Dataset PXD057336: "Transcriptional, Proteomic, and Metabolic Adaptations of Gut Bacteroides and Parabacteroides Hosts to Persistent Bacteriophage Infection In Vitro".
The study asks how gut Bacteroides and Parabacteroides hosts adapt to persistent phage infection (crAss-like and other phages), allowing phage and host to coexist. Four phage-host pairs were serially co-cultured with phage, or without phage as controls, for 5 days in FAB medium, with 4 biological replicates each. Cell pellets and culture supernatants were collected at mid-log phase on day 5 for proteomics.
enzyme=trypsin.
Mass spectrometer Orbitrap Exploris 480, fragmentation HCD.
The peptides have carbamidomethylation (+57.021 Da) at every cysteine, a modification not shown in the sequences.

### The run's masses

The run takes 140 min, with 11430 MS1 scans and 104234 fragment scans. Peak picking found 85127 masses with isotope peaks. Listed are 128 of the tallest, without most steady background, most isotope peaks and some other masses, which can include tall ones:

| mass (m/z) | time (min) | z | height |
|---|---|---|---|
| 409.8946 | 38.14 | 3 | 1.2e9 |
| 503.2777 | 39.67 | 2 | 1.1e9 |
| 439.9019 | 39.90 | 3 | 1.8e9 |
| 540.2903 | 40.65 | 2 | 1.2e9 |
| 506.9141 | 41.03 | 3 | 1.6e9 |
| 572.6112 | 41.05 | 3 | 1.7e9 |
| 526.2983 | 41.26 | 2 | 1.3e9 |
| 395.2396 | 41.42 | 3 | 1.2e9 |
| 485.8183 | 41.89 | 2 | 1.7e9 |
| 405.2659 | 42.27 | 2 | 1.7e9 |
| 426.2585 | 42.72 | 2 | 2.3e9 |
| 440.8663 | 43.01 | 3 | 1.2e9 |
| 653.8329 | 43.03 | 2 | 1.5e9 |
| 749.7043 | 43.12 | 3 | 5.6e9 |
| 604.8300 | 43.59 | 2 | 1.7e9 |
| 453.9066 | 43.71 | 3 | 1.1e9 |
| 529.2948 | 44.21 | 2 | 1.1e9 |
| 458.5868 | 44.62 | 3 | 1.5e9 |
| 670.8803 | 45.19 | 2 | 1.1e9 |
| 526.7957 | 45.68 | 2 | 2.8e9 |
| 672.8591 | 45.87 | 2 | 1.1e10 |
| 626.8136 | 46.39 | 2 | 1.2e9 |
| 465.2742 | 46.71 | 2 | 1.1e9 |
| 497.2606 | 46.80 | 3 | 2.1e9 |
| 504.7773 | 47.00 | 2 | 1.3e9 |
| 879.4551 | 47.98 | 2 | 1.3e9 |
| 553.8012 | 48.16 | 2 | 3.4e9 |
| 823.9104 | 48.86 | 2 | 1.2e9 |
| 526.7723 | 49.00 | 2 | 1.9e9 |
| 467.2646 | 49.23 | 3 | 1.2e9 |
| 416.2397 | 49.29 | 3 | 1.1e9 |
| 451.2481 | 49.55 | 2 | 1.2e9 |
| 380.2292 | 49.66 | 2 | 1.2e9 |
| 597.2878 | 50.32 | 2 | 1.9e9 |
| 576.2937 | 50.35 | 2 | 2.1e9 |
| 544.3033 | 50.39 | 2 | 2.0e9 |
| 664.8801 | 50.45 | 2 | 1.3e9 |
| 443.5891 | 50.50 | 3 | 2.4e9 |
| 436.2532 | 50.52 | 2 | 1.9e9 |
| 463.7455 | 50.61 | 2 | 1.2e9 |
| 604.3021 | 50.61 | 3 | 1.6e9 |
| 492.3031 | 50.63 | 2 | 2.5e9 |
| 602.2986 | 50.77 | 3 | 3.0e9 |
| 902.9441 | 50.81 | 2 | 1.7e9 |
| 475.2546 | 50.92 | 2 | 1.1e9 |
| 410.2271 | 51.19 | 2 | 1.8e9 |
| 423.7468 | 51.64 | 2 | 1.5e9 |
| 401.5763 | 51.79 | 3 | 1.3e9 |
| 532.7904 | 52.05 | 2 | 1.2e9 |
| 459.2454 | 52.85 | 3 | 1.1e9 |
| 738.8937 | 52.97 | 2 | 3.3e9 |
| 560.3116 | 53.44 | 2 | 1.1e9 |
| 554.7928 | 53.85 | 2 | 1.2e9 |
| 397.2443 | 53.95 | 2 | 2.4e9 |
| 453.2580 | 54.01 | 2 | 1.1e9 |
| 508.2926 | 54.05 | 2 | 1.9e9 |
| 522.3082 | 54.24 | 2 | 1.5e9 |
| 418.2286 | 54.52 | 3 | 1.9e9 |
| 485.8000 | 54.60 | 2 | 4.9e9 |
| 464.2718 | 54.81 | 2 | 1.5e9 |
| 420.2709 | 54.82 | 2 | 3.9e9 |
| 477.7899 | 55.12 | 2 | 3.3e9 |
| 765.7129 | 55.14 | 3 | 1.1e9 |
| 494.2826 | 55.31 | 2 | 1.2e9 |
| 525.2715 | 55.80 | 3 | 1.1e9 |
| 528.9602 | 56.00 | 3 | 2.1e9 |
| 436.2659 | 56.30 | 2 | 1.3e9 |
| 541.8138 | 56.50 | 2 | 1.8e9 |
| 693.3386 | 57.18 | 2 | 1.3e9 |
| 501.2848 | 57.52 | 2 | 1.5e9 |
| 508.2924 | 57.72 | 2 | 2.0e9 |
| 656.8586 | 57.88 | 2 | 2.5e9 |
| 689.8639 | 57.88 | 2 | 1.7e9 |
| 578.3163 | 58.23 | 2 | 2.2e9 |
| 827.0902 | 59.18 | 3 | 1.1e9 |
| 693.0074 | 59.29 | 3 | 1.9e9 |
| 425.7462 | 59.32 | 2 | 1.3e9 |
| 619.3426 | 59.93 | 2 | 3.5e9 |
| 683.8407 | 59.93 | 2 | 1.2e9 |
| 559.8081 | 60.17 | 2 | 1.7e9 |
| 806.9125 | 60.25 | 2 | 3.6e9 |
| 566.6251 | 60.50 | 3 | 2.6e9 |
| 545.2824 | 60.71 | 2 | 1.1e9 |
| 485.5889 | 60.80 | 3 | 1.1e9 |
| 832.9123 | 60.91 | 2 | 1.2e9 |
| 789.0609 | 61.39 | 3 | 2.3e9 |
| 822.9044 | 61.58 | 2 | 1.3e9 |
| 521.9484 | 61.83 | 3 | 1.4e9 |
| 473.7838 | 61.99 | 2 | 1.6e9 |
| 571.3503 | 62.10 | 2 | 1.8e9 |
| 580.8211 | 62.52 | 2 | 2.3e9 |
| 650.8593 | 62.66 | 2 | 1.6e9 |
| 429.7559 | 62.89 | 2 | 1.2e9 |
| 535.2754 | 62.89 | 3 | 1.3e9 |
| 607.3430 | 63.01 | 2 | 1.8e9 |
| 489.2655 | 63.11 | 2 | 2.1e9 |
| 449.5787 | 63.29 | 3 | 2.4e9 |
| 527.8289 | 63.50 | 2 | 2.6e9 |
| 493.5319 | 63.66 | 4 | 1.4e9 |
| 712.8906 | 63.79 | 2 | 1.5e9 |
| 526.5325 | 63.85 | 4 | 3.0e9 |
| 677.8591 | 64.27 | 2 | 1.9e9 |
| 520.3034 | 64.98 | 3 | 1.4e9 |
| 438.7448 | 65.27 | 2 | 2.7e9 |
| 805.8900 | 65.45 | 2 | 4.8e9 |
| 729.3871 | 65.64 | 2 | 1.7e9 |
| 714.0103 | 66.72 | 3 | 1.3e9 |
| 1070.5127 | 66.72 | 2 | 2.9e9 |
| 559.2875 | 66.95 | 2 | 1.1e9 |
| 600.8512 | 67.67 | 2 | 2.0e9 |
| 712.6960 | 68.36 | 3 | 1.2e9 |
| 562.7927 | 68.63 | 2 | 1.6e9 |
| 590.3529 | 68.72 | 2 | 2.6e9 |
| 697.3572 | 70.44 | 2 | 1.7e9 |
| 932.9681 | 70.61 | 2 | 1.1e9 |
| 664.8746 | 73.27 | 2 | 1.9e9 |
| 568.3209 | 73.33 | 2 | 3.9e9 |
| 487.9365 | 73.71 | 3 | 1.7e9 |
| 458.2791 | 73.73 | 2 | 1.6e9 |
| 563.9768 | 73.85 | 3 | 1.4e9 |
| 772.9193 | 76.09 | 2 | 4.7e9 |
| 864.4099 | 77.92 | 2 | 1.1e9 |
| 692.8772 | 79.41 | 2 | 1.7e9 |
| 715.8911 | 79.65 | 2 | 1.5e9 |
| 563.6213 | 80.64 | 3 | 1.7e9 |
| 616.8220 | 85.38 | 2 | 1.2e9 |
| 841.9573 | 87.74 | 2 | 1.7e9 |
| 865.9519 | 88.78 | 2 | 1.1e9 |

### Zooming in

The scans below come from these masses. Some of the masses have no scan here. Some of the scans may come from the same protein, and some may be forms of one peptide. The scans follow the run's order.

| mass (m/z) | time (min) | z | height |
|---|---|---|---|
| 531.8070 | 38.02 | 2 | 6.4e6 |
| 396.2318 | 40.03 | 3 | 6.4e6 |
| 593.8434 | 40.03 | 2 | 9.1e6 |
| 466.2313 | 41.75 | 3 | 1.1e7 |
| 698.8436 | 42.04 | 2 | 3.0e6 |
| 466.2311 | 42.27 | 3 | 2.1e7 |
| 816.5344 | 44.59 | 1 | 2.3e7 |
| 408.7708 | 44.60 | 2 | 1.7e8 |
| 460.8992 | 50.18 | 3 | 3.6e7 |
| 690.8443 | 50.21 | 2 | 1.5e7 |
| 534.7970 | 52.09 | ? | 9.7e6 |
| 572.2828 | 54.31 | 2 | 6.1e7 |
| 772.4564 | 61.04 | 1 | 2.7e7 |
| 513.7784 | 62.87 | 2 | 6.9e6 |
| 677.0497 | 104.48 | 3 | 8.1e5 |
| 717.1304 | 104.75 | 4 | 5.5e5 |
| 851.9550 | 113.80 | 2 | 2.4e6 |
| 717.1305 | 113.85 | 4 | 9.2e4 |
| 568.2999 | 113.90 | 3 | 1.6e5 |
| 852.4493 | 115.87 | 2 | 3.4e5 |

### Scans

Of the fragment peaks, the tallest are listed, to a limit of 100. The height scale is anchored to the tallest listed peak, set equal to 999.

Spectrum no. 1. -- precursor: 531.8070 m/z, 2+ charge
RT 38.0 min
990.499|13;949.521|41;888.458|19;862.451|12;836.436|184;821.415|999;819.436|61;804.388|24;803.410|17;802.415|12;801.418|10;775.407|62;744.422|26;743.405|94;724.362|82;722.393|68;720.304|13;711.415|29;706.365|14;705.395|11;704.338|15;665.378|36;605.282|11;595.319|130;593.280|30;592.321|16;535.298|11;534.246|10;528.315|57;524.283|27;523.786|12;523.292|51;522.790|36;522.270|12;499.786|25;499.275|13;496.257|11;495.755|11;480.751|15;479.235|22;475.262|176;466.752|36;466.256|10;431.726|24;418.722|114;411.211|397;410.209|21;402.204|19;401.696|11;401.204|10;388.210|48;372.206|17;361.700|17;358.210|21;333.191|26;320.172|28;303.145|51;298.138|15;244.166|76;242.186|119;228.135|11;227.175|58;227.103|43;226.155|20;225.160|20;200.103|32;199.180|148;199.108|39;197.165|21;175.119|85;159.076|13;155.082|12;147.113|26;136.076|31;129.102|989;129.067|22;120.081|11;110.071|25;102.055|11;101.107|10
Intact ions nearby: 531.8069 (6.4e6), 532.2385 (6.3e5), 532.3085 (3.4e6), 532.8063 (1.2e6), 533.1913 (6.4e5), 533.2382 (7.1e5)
Proposed peptide: ILNGHGINPK (99%)
Annotation: 101.107 is Imm-K; 110.071 is Imm-H; 129.102 is y1-H2O; 147.113 is y1; 199.180 is a2; 226.155 is y2-H2O; 227.175 is b2; 244.166 is y2; 333.191 is y6(2+); 358.210 is y3; 361.700 is y7(2+); 410.209 is y8-NH3(2+); 418.722 is y8(2+); 466.752 is y9-NH3(2+); 475.262 is y9(2+); 523.292 is p-NH3(2+); 528.315 is y5; 535.298 is b5; 592.321 is b6; 665.378 is y6; 705.395 is b7; 722.393 is y7; 802.415 is b8-NH3; 819.436 is b8; 836.436 is y8; 949.521 is y9

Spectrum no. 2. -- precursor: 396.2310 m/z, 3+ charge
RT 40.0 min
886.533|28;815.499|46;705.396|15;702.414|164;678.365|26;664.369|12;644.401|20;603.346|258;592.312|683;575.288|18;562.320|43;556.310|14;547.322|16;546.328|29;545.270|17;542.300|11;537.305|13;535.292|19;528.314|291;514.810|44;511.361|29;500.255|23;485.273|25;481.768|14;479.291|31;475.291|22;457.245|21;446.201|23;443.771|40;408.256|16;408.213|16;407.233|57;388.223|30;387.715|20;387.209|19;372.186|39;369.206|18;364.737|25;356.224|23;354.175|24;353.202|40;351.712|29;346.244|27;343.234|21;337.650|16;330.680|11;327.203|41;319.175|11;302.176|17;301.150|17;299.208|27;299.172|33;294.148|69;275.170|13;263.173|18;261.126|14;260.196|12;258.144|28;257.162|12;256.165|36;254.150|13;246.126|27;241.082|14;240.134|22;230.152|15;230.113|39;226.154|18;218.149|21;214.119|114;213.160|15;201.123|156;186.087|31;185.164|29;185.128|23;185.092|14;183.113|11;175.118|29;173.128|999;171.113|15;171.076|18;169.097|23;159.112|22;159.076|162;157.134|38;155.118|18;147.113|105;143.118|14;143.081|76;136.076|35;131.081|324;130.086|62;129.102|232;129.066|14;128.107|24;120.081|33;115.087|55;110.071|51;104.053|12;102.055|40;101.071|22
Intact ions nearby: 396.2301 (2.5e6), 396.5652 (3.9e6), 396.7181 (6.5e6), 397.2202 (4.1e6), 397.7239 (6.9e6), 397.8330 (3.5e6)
Proposed peptide: SAAAALVGAEKAK (99%)
Annotation: 102.055 is Imm-E; 129.102 is y1-H2O; 130.086 is y1-NH3; 131.081 is a2; 147.113 is y1; 159.076 is b2; 201.123 is y2-NH3; 214.119 is internal AAA; 218.149 is y2; 230.113 is b3; 256.165 is internal AAL; 301.150 is b4; 302.176 is y6(2+); 327.203 is internal AAAL; 346.244 is y3; 351.712 is y7(2+); 354.175 is b5-H2O; 372.186 is b5; 408.256 is y8(2+); 443.771 is y9(2+); 475.291 is y4; 479.291 is y10(2+); 485.273 is b6; 514.810 is y11(2+); 528.314 is y5-H2O; 546.328 is y5; 603.346 is y6; 702.414 is y7; 815.499 is y8; 886.533 is y9

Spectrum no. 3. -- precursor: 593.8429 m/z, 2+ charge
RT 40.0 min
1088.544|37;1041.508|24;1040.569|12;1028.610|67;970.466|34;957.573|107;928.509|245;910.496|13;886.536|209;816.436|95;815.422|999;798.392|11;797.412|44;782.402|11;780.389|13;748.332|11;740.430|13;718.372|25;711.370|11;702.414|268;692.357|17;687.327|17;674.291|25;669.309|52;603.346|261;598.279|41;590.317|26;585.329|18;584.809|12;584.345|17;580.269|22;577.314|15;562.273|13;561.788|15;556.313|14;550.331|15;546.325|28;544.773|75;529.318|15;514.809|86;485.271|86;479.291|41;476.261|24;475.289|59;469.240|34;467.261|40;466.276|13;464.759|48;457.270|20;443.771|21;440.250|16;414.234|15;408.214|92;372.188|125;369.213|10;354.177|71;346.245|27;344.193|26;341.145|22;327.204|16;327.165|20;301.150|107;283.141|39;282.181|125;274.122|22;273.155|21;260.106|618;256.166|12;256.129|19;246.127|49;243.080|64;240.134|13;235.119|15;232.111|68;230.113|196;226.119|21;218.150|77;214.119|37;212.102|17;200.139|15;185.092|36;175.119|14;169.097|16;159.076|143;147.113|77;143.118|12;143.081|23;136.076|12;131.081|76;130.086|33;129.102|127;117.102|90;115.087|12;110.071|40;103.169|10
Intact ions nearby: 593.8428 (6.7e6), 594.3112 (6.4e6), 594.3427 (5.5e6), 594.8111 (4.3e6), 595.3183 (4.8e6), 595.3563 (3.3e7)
The same neutral mass as scan 2, in a different charge state and at about the same time. The peaks in common include scan 2's y4, y5, y6, y7, y9, y9(2+), y10(2+) and y11(2+).
Proposed peptide: SAAAALVGAEKAK (99%)
Annotation: 129.102 is y1-H2O; 130.086 is y1-NH3; 131.081 is a2; 147.113 is y1; 159.076 is b2; 200.139 is y2-H2O; 212.102 is b3-H2O; 214.119 is internal AAA; 218.150 is y2; 230.113 is b3; 256.166 is internal AAL; 273.155 is a4; 283.141 is b4-H2O; 301.150 is b4; 327.204 is internal AAAL; 344.193 is a5; 346.245 is y3; 354.177 is b5-H2O; 372.188 is b5; 443.771 is y9(2+); 467.261 is b6-H2O; 475.289 is y4; 476.261 is b11-H2O(2+); 479.291 is y10(2+); 485.271 is b6; 514.809 is y11(2+); 546.325 is y5; 550.331 is y12(2+); 584.345 is b7; 585.329 is p-NH3(2+); 603.346 is y6; 702.414 is y7; 886.536 is y9; 957.573 is y10; 1028.610 is y11; 1040.569 is b12

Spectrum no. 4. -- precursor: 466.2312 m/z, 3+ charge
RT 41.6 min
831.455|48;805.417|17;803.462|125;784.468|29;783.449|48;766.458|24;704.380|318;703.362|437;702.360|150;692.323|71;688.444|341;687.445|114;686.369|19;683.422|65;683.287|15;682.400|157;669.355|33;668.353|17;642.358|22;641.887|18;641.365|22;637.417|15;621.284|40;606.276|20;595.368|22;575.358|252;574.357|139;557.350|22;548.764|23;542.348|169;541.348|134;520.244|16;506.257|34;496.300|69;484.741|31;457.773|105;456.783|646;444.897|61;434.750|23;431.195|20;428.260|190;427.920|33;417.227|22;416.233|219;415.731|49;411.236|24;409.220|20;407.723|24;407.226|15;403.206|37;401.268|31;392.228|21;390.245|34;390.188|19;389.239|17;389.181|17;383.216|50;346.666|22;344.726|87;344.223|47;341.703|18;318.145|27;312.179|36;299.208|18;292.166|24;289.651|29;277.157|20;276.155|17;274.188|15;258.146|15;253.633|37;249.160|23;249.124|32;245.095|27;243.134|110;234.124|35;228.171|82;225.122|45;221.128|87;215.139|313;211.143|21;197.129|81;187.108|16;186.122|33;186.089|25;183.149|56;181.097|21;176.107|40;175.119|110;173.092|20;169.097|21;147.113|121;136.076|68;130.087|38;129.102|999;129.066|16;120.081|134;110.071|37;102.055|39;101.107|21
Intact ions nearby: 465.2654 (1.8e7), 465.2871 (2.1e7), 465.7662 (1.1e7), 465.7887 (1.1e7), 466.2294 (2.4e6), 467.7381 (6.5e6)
Proposed peptide: M(ox)PALYIADGHHR (90%)
Annotation: 110.071 is Imm-H; 136.076 is Imm-Y; 175.119 is y1; 181.097 is b2-CH4SO; 225.122 is y3(2+); 245.095 is b2; 253.633 is y4(2+); 312.179 is y2; 346.666 is y6(2+); 403.206 is y7(2+); 444.897 is p-CH4SO(3+); 484.741 is y8(2+); 506.257 is y4; 621.284 is y5; 641.365 is b6-CH4SO; 692.323 is y6; 805.417 is y7

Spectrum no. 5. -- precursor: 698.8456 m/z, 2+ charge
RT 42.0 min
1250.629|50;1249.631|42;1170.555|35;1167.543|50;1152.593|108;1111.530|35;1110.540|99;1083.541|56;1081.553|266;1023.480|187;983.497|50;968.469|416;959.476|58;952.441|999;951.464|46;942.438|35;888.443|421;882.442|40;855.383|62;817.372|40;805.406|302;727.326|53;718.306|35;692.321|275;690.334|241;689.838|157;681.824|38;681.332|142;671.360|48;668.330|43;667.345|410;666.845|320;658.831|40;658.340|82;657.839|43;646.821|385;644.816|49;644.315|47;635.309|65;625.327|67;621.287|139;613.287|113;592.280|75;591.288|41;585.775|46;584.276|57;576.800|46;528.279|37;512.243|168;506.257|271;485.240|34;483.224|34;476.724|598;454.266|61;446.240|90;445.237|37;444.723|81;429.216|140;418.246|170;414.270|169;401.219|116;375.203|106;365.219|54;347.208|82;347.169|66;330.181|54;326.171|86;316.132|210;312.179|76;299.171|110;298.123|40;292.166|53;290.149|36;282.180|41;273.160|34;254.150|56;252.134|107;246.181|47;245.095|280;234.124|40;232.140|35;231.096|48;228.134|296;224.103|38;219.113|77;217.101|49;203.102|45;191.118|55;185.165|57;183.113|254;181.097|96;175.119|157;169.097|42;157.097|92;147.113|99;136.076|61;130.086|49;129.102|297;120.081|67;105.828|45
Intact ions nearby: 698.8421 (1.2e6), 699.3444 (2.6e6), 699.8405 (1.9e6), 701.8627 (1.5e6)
Same neutral mass as scan 4, at another charge and at about the same time. Recurring here: scan 4's b2, y1, y2, y4, y5, y6 and y7.
Proposed peptide: M(ox)PALYIADGHHR (99%)
Annotation: 136.076 is Imm-Y; 175.119 is y1; 181.097 is b2-CH4SO; 217.101 is a2; 245.095 is b2; 252.134 is b3-CH4SO; 282.180 is internal PAL; 298.123 is b3-H2O; 312.179 is y2; 316.132 is b3; 365.219 is b4-CH4SO; 401.219 is a4; 429.216 is b4; 506.257 is y4; 528.279 is b5-CH4SO; 576.800 is y10(2+); 592.280 is b5; 621.287 is y5; 625.327 is y11(2+); 666.845 is p-CH4SO(2+); 667.345 is p-CH4SO(2+) 13C; 689.838 is p-H2O(2+); 690.334 is p-NH3(2+); 692.321 is y6; 805.406 is y7; 968.469 is y8; 1081.553 is y9; 1152.593 is y10; 1249.631 is y11; 1250.629 is y11 13C
Further peaks fit a co-eluting peptide: GVAFAPGANPM(ox)HGR (2+, m/z 699.34): 157.097 is b2; 228.134 is b3; 232.140 is y2; 375.203 is b4; 446.240 is b5; 613.287 is y5; 727.326 is y6; 855.383 is y8; 882.442 is b10; 952.441 is y9; 1023.480 is y10

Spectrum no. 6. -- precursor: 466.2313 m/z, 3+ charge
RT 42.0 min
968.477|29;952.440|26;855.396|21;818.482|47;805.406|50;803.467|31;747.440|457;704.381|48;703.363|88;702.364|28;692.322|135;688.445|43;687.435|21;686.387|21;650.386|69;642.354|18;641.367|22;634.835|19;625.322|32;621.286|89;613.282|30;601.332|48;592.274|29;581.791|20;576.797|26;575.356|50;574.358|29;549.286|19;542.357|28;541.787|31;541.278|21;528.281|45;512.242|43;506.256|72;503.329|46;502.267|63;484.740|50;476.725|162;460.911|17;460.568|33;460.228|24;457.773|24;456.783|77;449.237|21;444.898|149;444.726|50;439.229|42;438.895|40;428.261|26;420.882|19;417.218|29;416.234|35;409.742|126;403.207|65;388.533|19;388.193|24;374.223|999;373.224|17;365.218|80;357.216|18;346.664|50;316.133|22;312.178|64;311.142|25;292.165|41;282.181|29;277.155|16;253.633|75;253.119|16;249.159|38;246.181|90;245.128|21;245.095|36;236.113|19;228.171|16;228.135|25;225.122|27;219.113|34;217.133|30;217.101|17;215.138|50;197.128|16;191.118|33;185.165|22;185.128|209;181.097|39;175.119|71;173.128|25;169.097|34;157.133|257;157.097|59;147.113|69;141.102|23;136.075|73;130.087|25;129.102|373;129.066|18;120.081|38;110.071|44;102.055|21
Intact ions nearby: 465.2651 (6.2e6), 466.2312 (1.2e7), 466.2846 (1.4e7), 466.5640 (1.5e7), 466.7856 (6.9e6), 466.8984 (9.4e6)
The same precursor as scan 4 and at about the same time. The peaks in common include that scan's y4, y4(2+), y5, y6, y6(2+), y7, y7(2+) and y8(2+).
Proposed peptide: M(ox)PALYIADGHHR (99%)
Annotation: 110.071 is Imm-H; 136.075 is Imm-Y; 175.119 is y1; 181.097 is b2-CH4SO; 217.101 is a2; 225.122 is y3(2+); 245.095 is b2; 253.633 is y4(2+); 311.142 is y5(2+); 312.178 is y2; 316.133 is b3; 346.664 is y6(2+); 365.218 is b4-CH4SO; 403.207 is y7(2+); 417.218 is y11(3+); 444.898 is p-CH4SO(3+); 449.237 is y3; 460.228 is p-H2O(3+); 484.740 is y8(2+); 506.256 is y4; 528.281 is b5-CH4SO; 541.278 is y9(2+); 576.797 is y10(2+); 592.274 is b5; 621.286 is y5; 625.322 is y11(2+); 641.367 is b6-CH4SO; 692.322 is y6; 805.406 is y7; 968.477 is y8

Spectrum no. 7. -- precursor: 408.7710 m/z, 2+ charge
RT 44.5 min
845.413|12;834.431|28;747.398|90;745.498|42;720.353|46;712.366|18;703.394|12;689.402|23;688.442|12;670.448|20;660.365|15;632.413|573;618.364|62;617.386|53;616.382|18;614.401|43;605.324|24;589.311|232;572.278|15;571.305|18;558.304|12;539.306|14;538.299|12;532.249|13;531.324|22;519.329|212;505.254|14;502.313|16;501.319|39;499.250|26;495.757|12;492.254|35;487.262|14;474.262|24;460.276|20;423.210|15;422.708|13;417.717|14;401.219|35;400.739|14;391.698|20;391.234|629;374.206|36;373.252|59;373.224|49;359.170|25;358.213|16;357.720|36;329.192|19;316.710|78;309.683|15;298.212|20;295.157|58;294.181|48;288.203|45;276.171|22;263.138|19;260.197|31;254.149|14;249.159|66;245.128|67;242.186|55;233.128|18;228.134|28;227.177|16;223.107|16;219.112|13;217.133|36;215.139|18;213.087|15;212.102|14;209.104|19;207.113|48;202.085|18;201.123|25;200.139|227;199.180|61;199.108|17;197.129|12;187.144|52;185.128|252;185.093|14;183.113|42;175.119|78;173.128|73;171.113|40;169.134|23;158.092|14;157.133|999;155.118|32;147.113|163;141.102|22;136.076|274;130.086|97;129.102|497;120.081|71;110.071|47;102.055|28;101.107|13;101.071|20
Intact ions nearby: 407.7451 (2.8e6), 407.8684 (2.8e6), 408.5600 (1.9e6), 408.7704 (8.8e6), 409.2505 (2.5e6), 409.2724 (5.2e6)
Proposed peptide: AIIKPFK (99%)
Annotation: 101.107 is Imm-K; 120.081 is Imm-F; 129.102 is y1-H2O; 130.086 is y1-NH3; 147.113 is y1; 157.133 is a2; 185.128 is b2; 199.180 is internal II-CO; 217.133 is internal PF-CO; 227.177 is internal II; 242.186 is internal IK; 245.128 is internal PF; 276.171 is y2-H2O; 294.181 is y2; 298.212 is b3; 316.710 is y5(2+); 373.224 is y3-H2O; 373.252 is y6(2+); 374.206 is y3-NH3; 391.234 is y3; 501.319 is y4-H2O; 519.329 is y4; 632.413 is y5; 745.498 is y6

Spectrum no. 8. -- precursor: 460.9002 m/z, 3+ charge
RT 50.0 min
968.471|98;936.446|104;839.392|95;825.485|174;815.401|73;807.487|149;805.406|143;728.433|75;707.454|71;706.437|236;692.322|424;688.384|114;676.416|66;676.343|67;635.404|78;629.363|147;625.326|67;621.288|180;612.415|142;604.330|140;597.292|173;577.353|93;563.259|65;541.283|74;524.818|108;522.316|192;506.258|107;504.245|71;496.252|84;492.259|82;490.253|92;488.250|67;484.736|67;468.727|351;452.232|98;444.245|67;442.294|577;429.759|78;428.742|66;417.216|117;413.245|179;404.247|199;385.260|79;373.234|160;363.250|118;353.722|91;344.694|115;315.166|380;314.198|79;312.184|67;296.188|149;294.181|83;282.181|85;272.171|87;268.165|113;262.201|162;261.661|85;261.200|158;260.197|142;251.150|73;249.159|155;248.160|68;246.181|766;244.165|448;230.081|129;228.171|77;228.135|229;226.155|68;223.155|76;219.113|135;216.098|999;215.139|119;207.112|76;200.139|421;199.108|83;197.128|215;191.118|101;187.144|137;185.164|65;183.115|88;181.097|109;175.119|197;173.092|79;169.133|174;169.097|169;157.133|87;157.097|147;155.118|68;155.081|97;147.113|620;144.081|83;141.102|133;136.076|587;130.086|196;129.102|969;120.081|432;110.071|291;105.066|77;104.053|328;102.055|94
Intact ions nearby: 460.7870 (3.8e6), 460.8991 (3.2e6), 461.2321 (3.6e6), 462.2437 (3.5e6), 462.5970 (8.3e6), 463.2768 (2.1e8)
Compared with scan 4, the neutral mass is about 15.99 Da lighter. Shared peaks include scan 4's y1, y4, y5, y6, y7 and y8(2+).
Proposed peptide: MPALYIADGHHR (99%)
Annotation: 104.053 is Imm-M; 110.071 is Imm-H; 136.076 is Imm-Y; 175.119 is y1; 484.736 is y8(2+); 488.250 is y4-H2O; 506.258 is y4; 541.283 is y9(2+); 621.288 is y5; 625.326 is y11(2+); 692.322 is y6; 805.406 is y7; 968.471 is y8
Further peaks fit a co-eluting peptide: GVAFAPGANPMHGR (3+, m/z 461.23): 157.097 is b2; 228.135 is b3; 597.292 is y5; 839.392 is y8; 936.446 is y9

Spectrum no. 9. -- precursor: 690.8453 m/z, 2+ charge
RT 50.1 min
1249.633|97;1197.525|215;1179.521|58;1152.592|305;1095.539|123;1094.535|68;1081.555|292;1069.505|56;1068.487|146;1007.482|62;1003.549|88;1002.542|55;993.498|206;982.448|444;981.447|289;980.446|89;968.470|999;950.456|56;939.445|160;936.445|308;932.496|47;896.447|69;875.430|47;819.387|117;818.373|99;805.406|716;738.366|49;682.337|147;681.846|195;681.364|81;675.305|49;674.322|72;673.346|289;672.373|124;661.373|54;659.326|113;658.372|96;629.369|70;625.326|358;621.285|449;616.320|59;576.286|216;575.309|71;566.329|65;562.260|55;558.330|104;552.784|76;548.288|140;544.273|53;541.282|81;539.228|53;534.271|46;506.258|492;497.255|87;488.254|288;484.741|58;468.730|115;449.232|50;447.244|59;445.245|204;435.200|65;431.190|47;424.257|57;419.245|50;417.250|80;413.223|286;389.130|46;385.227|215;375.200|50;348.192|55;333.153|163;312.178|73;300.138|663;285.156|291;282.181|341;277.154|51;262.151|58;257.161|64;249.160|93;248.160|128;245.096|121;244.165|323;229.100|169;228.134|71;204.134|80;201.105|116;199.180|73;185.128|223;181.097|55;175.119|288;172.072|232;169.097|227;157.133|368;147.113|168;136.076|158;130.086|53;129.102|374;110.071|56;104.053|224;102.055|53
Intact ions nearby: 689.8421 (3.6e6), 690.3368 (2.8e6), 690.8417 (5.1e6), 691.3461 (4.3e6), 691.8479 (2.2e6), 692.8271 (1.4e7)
The same neutral mass as scan 8, at another charge and at about the same time. The peaks in common include that scan's y1, y4, y5, y7, y8, y8(2+), y9(2+) and y11(2+).
Proposed peptide: MPALYIADGHHR (99%)
Annotation: 104.053 is Imm-M; 110.071 is Imm-H; 136.076 is Imm-Y; 169.097 is internal PA; 175.119 is y1; 201.105 is a2; 229.100 is b2; 249.160 is internal LY-CO; 277.154 is internal LY; 282.181 is internal PAL; 300.138 is b3; 312.178 is y2; 348.192 is internal ALY; 385.227 is a4; 413.223 is b4; 445.245 is internal PALY; 449.232 is y3; 484.741 is y8(2+); 506.258 is y4; 541.282 is y9(2+); 548.288 is a5; 558.330 is internal PALYI; 576.286 is b5; 616.320 is y11-H2O(2+); 621.285 is y5; 625.326 is y11(2+); 629.369 is internal PALYIA; 681.846 is p-H2O(2+); 682.337 is p-NH3(2+); 805.406 is y7; 875.430 is b8; 950.456 is y8-H2O; 968.470 is y8; 1069.505 is b10; 1081.555 is y9; 1152.592 is y10; 1249.633 is y11
Further peaks fit a co-eluting peptide: ALEESNYELEGK (2+, m/z 691.33): 147.113 is y1; 185.128 is b2; 204.134 is y2; 738.366 is y6; 939.445 is y8; 1068.487 is y9; 1197.525 is y10

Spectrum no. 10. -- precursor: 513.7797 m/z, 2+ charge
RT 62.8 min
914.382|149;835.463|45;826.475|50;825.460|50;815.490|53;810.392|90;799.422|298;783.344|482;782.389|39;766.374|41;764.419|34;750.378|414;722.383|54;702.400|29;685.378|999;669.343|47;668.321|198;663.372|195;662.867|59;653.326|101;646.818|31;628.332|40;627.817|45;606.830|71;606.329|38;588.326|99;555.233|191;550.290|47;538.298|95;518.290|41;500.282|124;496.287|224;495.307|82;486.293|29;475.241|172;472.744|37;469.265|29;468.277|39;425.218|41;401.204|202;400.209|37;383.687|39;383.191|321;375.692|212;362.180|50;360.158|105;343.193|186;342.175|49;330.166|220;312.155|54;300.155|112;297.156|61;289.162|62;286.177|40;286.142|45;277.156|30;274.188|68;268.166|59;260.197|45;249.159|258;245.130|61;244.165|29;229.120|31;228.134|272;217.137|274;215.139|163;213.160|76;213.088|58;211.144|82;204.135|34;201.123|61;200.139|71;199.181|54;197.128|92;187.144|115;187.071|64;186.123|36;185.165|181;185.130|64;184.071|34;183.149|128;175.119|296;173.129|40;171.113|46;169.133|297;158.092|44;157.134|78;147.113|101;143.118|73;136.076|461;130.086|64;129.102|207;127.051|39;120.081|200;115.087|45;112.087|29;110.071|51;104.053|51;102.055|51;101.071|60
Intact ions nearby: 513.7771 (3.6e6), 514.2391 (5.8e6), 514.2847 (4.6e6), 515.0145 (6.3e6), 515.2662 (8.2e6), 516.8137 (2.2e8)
Proposed peptide: GGINPLWNR (90%)
Annotation: 112.087 is Imm-R-NH3; 158.092 is y1-NH3; 175.119 is y1; 200.139 is a3; 228.134 is b3; 289.162 is y2; 342.175 is b4; 343.193 is y5(2+); 400.209 is y6(2+); 475.241 is y3; 588.326 is y4; 685.378 is y5; 782.389 is y6-NH3; 799.422 is y6
Further peaks fit a co-eluting peptide: LMDIGCYR (2+, m/z 514.24): 245.130 is b2; 360.158 is b3; 555.233 is y4; 668.321 is y5; 783.344 is y6; 914.382 is y7

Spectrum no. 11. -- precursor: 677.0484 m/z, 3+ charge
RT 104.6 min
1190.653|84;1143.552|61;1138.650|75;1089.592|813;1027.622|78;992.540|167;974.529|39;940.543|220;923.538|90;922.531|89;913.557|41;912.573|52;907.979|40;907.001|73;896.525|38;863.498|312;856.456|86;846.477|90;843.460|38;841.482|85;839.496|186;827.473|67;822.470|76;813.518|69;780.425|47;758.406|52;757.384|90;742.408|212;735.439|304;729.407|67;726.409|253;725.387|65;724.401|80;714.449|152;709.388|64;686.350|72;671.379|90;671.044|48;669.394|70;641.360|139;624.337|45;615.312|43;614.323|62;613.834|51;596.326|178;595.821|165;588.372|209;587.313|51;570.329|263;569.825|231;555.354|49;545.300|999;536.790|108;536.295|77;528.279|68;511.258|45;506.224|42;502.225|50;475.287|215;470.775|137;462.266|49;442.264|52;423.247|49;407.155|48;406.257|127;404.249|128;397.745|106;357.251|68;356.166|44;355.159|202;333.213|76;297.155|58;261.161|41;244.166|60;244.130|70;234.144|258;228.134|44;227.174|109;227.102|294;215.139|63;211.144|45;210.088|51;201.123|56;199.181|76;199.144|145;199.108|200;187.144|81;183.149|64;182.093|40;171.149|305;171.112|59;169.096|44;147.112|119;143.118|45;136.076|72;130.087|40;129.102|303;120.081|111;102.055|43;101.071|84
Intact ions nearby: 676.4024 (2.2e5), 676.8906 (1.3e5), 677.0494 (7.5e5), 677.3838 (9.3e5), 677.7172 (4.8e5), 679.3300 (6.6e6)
Proposed peptide: VVKDLNGLTPEQFLAAVSK (99%)
Annotation: 101.071 is Imm-Q; 102.055 is Imm-E; 120.081 is Imm-F; 129.102 is y1-H2O; 130.087 is y1-NH3; 143.118 is internal GL-CO; 147.112 is y1; 171.112 is internal GL; 171.149 is a2; 187.144 is internal LT-CO; 199.108 is internal TP; 199.144 is b2; 215.139 is internal LT; 227.102 is internal PE; 228.134 is internal LN; 234.144 is y2; 244.130 is internal KD; 261.161 is internal FL; 333.213 is y3; 355.159 is internal PEQ; 404.249 is y4; 423.247 is y8-H2O(2+); 442.264 is b4; 462.266 is b9-NH3(2+); 470.775 is b9(2+); 475.287 is y5; 502.225 is internal PEQF; 536.295 is y10-H2O(2+); 536.790 is y10-NH3(2+); 545.300 is y10(2+); 555.354 is b5; 587.313 is y11-NH3(2+); 588.372 is y6; 595.821 is y11(2+); 596.326 is y11(2+) 13C; 615.312 is internal PEQFL; 669.394 is b6; 671.044 is p-H2O(3+); 671.379 is p-NH3(3+); 686.350 is internal PEQFLA; 709.388 is b7-NH3; 726.409 is b7; 735.439 is y7; 822.470 is b8-NH3; 839.496 is b8; 846.477 is y8-NH3; 863.498 is y8; 907.001 is y17-H2O(2+); 922.531 is b9-H2O; 923.538 is b9-H2O 13C; 940.543 is b9; 974.529 is y9-H2O; 992.540 is y9; 1089.592 is y10

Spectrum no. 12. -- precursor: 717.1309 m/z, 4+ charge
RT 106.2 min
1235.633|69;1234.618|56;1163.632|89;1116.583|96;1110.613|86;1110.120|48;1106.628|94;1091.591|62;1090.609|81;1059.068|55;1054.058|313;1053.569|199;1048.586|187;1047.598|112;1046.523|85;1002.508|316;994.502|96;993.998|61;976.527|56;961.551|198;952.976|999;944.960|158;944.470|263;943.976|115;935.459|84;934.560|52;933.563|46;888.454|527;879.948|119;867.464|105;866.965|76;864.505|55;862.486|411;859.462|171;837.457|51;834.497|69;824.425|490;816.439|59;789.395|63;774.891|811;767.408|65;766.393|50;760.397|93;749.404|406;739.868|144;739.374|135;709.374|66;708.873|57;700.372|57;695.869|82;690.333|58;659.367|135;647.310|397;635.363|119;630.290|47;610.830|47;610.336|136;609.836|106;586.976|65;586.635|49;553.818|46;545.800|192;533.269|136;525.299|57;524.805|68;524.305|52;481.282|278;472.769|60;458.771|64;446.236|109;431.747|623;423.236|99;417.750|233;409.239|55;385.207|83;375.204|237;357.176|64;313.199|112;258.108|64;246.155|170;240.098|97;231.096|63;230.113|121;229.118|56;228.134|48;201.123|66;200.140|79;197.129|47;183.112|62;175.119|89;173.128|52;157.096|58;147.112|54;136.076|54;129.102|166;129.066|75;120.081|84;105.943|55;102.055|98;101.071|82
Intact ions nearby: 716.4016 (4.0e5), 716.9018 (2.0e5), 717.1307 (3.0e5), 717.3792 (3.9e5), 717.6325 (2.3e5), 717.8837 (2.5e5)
Proposed peptide: GVRPPQNLVEQVASRPYDVLNSAEAR (99%)
Annotation: 101.071 is Imm-Q; 102.055 is Imm-E; 129.102 is a2; 136.076 is Imm-Y; 157.096 is b2; 175.119 is y1; 200.140 is internal NL-CO; 201.123 is internal VE-CO; 228.134 is internal NL; 229.118 is internal VE; 230.113 is internal EQ-CO; 240.098 is internal EQ-H2O; 246.155 is y2; 258.108 is internal EQ; 313.199 is b3; 357.176 is internal VEQ; 375.204 is y3; 423.236 is b8-NH3(2+); 431.747 is b8(2+); 446.236 is y4; 472.769 is b9-NH3(2+); 481.282 is b9(2+); 533.269 is y5; 545.800 is b10(2+); 609.836 is b11(2+); 610.336 is b11(2+) 13C; 630.290 is y6-NH3; 635.363 is b6; 647.310 is y6; 659.367 is b12(2+); 695.869 is y12(2+); 739.374 is y13(2+); 749.404 is b7; 760.397 is y7; 774.891 is y14(2+); 816.439 is b15(2+); 824.425 is y15(2+); 834.497 is a8; 859.462 is y8; 862.486 is b8; 879.948 is y16-NH3(2+); 888.454 is y16(2+); 933.563 is a9; 934.560 is a9 13C; 943.976 is y17-H2O(2+); 944.470 is y17-NH3(2+); 952.976 is y17(2+); 961.551 is b9; 993.998 is y18-NH3(2+); 994.502 is y18-NH3(2+) 13C; 1002.508 is y18(2+); 1053.569 is b19(2+); 1059.068 is y19(2+); 1090.609 is b10; 1110.120 is b20(2+); 1110.613 is b20(2+) 13C; 1234.618 is y11

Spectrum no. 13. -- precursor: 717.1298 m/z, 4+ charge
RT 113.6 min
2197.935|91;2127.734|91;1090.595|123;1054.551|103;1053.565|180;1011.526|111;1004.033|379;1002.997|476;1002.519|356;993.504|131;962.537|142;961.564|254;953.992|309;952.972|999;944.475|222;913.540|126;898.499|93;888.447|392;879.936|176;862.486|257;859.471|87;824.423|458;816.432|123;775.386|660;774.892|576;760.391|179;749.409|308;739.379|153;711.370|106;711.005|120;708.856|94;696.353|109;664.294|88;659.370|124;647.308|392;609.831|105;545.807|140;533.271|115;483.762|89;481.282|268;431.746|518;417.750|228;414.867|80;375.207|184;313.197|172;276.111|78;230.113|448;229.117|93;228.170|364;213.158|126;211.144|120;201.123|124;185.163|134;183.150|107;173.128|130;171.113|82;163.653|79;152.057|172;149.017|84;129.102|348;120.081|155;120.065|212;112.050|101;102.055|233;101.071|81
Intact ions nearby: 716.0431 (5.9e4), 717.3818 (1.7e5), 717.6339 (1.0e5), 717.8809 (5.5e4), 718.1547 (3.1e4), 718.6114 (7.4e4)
Same precursor as scan 12, but 7 min later. The peaks in common include scan 12's y7, y8, y13(2+), y14(2+), y15(2+), y16(2+), y17(2+) and y18(2+).
Proposed peptide: GVRPPQNLVEQVASRPYDVLNSAEAR (90%)
Annotation: 101.071 is Imm-Q; 102.055 is Imm-E; 129.102 is a2; 171.113 is internal VA; 185.163 is internal LV-CO; 201.123 is internal VE-CO; 213.158 is internal LV; 229.117 is internal VE; 313.197 is b3; 375.207 is b7(2+); 431.746 is b8(2+); 481.282 is b9(2+); 533.271 is y5; 545.807 is b10(2+); 609.831 is b11(2+); 647.308 is y6; 659.370 is b12(2+); 739.379 is y13(2+); 749.409 is b7; 760.391 is y7; 774.892 is y14(2+); 824.423 is y15(2+); 859.471 is y8; 862.486 is b8; 879.936 is y16-NH3(2+); 888.447 is y16(2+); 944.475 is y17-NH3(2+); 952.972 is y17(2+); 961.564 is b9; 993.504 is y18-H2O(2+); 1002.519 is y18(2+); 1004.033 is b18(2+); 1053.565 is b19(2+); 1090.595 is b10

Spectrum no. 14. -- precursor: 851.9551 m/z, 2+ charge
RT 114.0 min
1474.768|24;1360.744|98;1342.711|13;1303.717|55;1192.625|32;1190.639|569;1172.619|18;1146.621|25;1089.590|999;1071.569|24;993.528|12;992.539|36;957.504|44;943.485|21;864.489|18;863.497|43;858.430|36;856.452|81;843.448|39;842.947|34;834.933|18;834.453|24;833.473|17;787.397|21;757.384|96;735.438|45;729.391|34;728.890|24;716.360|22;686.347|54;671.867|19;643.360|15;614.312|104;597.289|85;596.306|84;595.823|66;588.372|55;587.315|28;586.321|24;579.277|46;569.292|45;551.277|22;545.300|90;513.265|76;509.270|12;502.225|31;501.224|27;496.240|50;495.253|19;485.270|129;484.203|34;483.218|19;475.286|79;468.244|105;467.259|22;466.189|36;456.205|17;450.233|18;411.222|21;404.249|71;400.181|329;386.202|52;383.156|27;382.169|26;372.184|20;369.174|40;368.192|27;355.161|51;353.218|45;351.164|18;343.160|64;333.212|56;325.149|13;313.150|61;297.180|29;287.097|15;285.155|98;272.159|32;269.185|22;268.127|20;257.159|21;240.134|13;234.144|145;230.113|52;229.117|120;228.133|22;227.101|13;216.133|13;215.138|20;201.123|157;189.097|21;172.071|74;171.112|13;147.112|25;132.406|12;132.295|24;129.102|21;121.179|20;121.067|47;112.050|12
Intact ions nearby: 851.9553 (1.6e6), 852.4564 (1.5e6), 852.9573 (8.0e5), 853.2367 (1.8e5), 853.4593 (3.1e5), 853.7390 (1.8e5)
Compared with scan 11, the neutral mass is about 326.23 Da lighter. Shared peaks include scan 11's y5, y6, y7, y8, y9, y10, y10(2+) and y11(2+). Moved by the same mass: that scan's b6 to 343.160 (b3 here), b7 to 400.181 (b4 here), b8 to 513.265 (b5 here), b9 to 614.312 (b6 here).
Proposed peptide: DLNGLTPEQFLAAVSK (99%)
Annotation: 129.102 is y1-H2O; 147.112 is y1; 171.112 is internal GL; 172.071 is internal NG; 201.123 is a2; 215.138 is internal LT; 216.133 is y2-H2O; 227.101 is internal PE; 228.133 is internal LN; 229.117 is b2; 234.144 is y2; 272.159 is internal GLT; 285.155 is internal LNG; 325.149 is b3-H2O; 333.212 is y3; 343.160 is b3; 355.161 is internal PEQ; 372.184 is a4; 382.169 is b4-H2O; 383.156 is b4-NH3; 386.202 is internal NGLT; 400.181 is b4; 404.249 is y4; 456.205 is internal TPEQ; 475.286 is y5; 485.270 is a5; 495.253 is b5-H2O; 496.240 is b5-NH3; 502.225 is internal PEQF; 513.265 is b5; 545.300 is y10(2+); 586.321 is a6; 587.315 is y11-NH3(2+); 588.372 is y6; 595.823 is y11(2+); 596.306 is b6-H2O; 597.289 is b6-NH3; 614.312 is b6; 643.360 is y12-H2O(2+); 671.867 is y13-H2O(2+); 686.347 is internal PEQFLA; 728.890 is y14-H2O(2+); 729.391 is y14-H2O(2+) 13C; 735.438 is y7; 842.947 is p-H2O(2+); 843.448 is p-H2O(2+) 13C; 863.497 is y8; 992.539 is y9; 1089.590 is y10; 1172.619 is y11-H2O; 1190.639 is y11; 1303.717 is y12; 1360.744 is y13

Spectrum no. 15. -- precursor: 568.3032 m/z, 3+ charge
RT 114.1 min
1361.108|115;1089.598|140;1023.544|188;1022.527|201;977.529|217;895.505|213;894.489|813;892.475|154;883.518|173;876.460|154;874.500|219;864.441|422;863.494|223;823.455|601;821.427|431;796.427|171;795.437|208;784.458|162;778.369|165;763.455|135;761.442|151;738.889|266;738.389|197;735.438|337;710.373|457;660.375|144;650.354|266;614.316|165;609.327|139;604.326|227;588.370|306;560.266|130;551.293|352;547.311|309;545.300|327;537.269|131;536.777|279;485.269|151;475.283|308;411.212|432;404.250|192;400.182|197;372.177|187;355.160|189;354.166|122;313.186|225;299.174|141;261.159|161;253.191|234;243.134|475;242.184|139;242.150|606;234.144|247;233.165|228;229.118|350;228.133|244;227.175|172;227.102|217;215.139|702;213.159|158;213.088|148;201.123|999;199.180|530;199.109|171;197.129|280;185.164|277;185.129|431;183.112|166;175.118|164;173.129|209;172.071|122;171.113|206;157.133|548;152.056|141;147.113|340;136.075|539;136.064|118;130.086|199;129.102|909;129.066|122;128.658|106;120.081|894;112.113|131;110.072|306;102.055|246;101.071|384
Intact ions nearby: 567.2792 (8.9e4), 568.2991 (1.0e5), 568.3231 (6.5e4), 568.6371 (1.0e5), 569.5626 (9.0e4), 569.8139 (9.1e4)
Same neutral mass as scan 14, in a different charge state and at about the same time. Shared peaks include scan 14's y2, y4, y5, y6, y7, y8, y10 and y10(2+).
Proposed peptide: DLNGLTPEQFLAAVSK (99%)
Annotation: 101.071 is Imm-Q; 102.055 is Imm-E; 120.081 is Imm-F; 129.102 is y1-H2O; 130.086 is y1-NH3; 147.113 is y1; 201.123 is a2; 229.118 is b2; 234.144 is y2; 242.150 is internal AAV; 355.160 is internal PEQ; 400.182 is b4; 404.250 is y4; 475.283 is y5; 545.300 is y10(2+); 588.370 is y6; 614.316 is b6; 735.438 is y7; 863.494 is y8; 1089.598 is y10

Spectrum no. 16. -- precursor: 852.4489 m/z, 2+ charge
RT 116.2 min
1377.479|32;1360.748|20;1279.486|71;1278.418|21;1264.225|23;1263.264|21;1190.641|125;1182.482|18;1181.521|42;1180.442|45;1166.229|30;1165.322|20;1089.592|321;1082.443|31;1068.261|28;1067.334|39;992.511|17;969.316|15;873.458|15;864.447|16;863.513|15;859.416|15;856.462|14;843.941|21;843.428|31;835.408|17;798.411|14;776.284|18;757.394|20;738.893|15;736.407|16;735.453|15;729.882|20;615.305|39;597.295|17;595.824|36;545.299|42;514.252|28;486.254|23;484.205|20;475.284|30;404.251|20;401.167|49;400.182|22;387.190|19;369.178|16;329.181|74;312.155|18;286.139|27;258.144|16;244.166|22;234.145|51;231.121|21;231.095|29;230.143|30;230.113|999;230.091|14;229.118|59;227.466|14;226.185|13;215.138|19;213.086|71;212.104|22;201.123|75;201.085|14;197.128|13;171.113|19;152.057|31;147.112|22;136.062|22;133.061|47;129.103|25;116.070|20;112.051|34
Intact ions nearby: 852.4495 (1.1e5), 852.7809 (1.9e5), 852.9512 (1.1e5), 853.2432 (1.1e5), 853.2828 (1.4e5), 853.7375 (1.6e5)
Relative to scan 14, the neutral mass is about 0.99 Da heavier. The peaks in common include that scan's y2, y4, y5, y10, y10(2+), y11, y11(2+) and y13. Shifted by that mass: scan 14's b4 to 401.167, b5 to 514.252, b6 to 615.305.
Proposed peptide: DLN(deam)GLTPEQFLAAVSK (99%)
Annotation: 129.103 is y1-H2O; 147.112 is y1; 201.123 is a2; 229.118 is b2; 234.145 is y2; 258.144 is internal AVS; 286.139 is internal LN(deam)G; 329.181 is internal AAVS; 387.190 is internal N(deam)GLT; 401.167 is b4; 404.251 is y4; 475.284 is y5; 486.254 is a5; 514.252 is b5; 545.299 is y10(2+); 595.824 is y11(2+); 597.295 is b6-H2O; 615.305 is b6; 729.882 is y14-NH3(2+); 843.941 is p-NH3(2+); 1089.592 is y10; 1190.641 is y11; 1360.748 is y13

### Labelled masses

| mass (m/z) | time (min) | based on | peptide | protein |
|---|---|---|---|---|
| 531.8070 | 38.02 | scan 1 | ILNGHGINPK | Polysaccharide deacetylase (A0A6N2RTN8) |
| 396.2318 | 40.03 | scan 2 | SAAAALVGAEKAK | DUF1015 domain-containing protein (A0A412NXN6) |
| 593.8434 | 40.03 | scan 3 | SAAAALVGAEKAK | DUF1015 domain-containing protein (A0A412NXN6) |
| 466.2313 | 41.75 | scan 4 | M(ox)PALYIADGHHR | DUF1015 domain-containing protein (A0A412NXN6) |
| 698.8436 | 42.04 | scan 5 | M(ox)PALYIADGHHR | DUF1015 domain-containing protein (A0A412NXN6) |
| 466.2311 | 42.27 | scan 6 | M(ox)PALYIADGHHR | DUF1015 domain-containing protein (A0A412NXN6) |
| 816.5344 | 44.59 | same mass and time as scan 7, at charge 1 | AIIKPFK | DUF1015 domain-containing protein (A0A412NXN6) |
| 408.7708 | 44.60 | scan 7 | AIIKPFK | DUF1015 domain-containing protein (A0A412NXN6) |
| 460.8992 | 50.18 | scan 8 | MPALYIADGHHR | DUF1015 domain-containing protein (A0A412NXN6) |
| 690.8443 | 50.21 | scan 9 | MPALYIADGHHR | DUF1015 domain-containing protein (A0A412NXN6) |
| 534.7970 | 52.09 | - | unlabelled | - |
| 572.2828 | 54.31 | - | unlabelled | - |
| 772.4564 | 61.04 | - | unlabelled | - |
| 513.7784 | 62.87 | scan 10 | GGINPLWNR | Polysaccharide deacetylase (A0A6N2RTN8) |
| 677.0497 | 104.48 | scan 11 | VVKDLNGLTPEQFLAAVSK | DUF1015 domain-containing protein (A0A412NXN6) |
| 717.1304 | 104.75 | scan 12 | GVRPPQNLVEQVASRPYDVLNSAEAR | DUF1015 domain-containing protein (A0A412NXN6) |
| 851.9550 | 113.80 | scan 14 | DLNGLTPEQFLAAVSK | DUF1015 domain-containing protein (A0A412NXN6) |
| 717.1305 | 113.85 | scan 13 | GVRPPQNLVEQVASRPYDVLNSAEAR | DUF1015 domain-containing protein (A0A412NXN6) |
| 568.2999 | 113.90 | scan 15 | DLNGLTPEQFLAAVSK | DUF1015 domain-containing protein (A0A412NXN6) |
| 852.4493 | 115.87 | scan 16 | DLN(deam)GLTPEQFLAAVSK | DUF1015 domain-containing protein (A0A412NXN6) |

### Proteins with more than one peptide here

- Scans 1 and 10: 2 peptides of Polysaccharide deacetylase (BILFYP9_00739, A0A6N2RTN8, Bacteroides intestinalis). These scans cover residues 85-93 and 114-123 of its 245 residues.
- Scans 2, 3, 4, 5, 6, 7, 8, 9, 11, 12, 13, 14, 15 and 16: 6 peptides of DUF1015 domain-containing protein (DWX27_20805, A0A412NXN6, Bacteroides intestinalis). These scans cover residues 2-34, 203-227 and 259-277 of its 415 residues.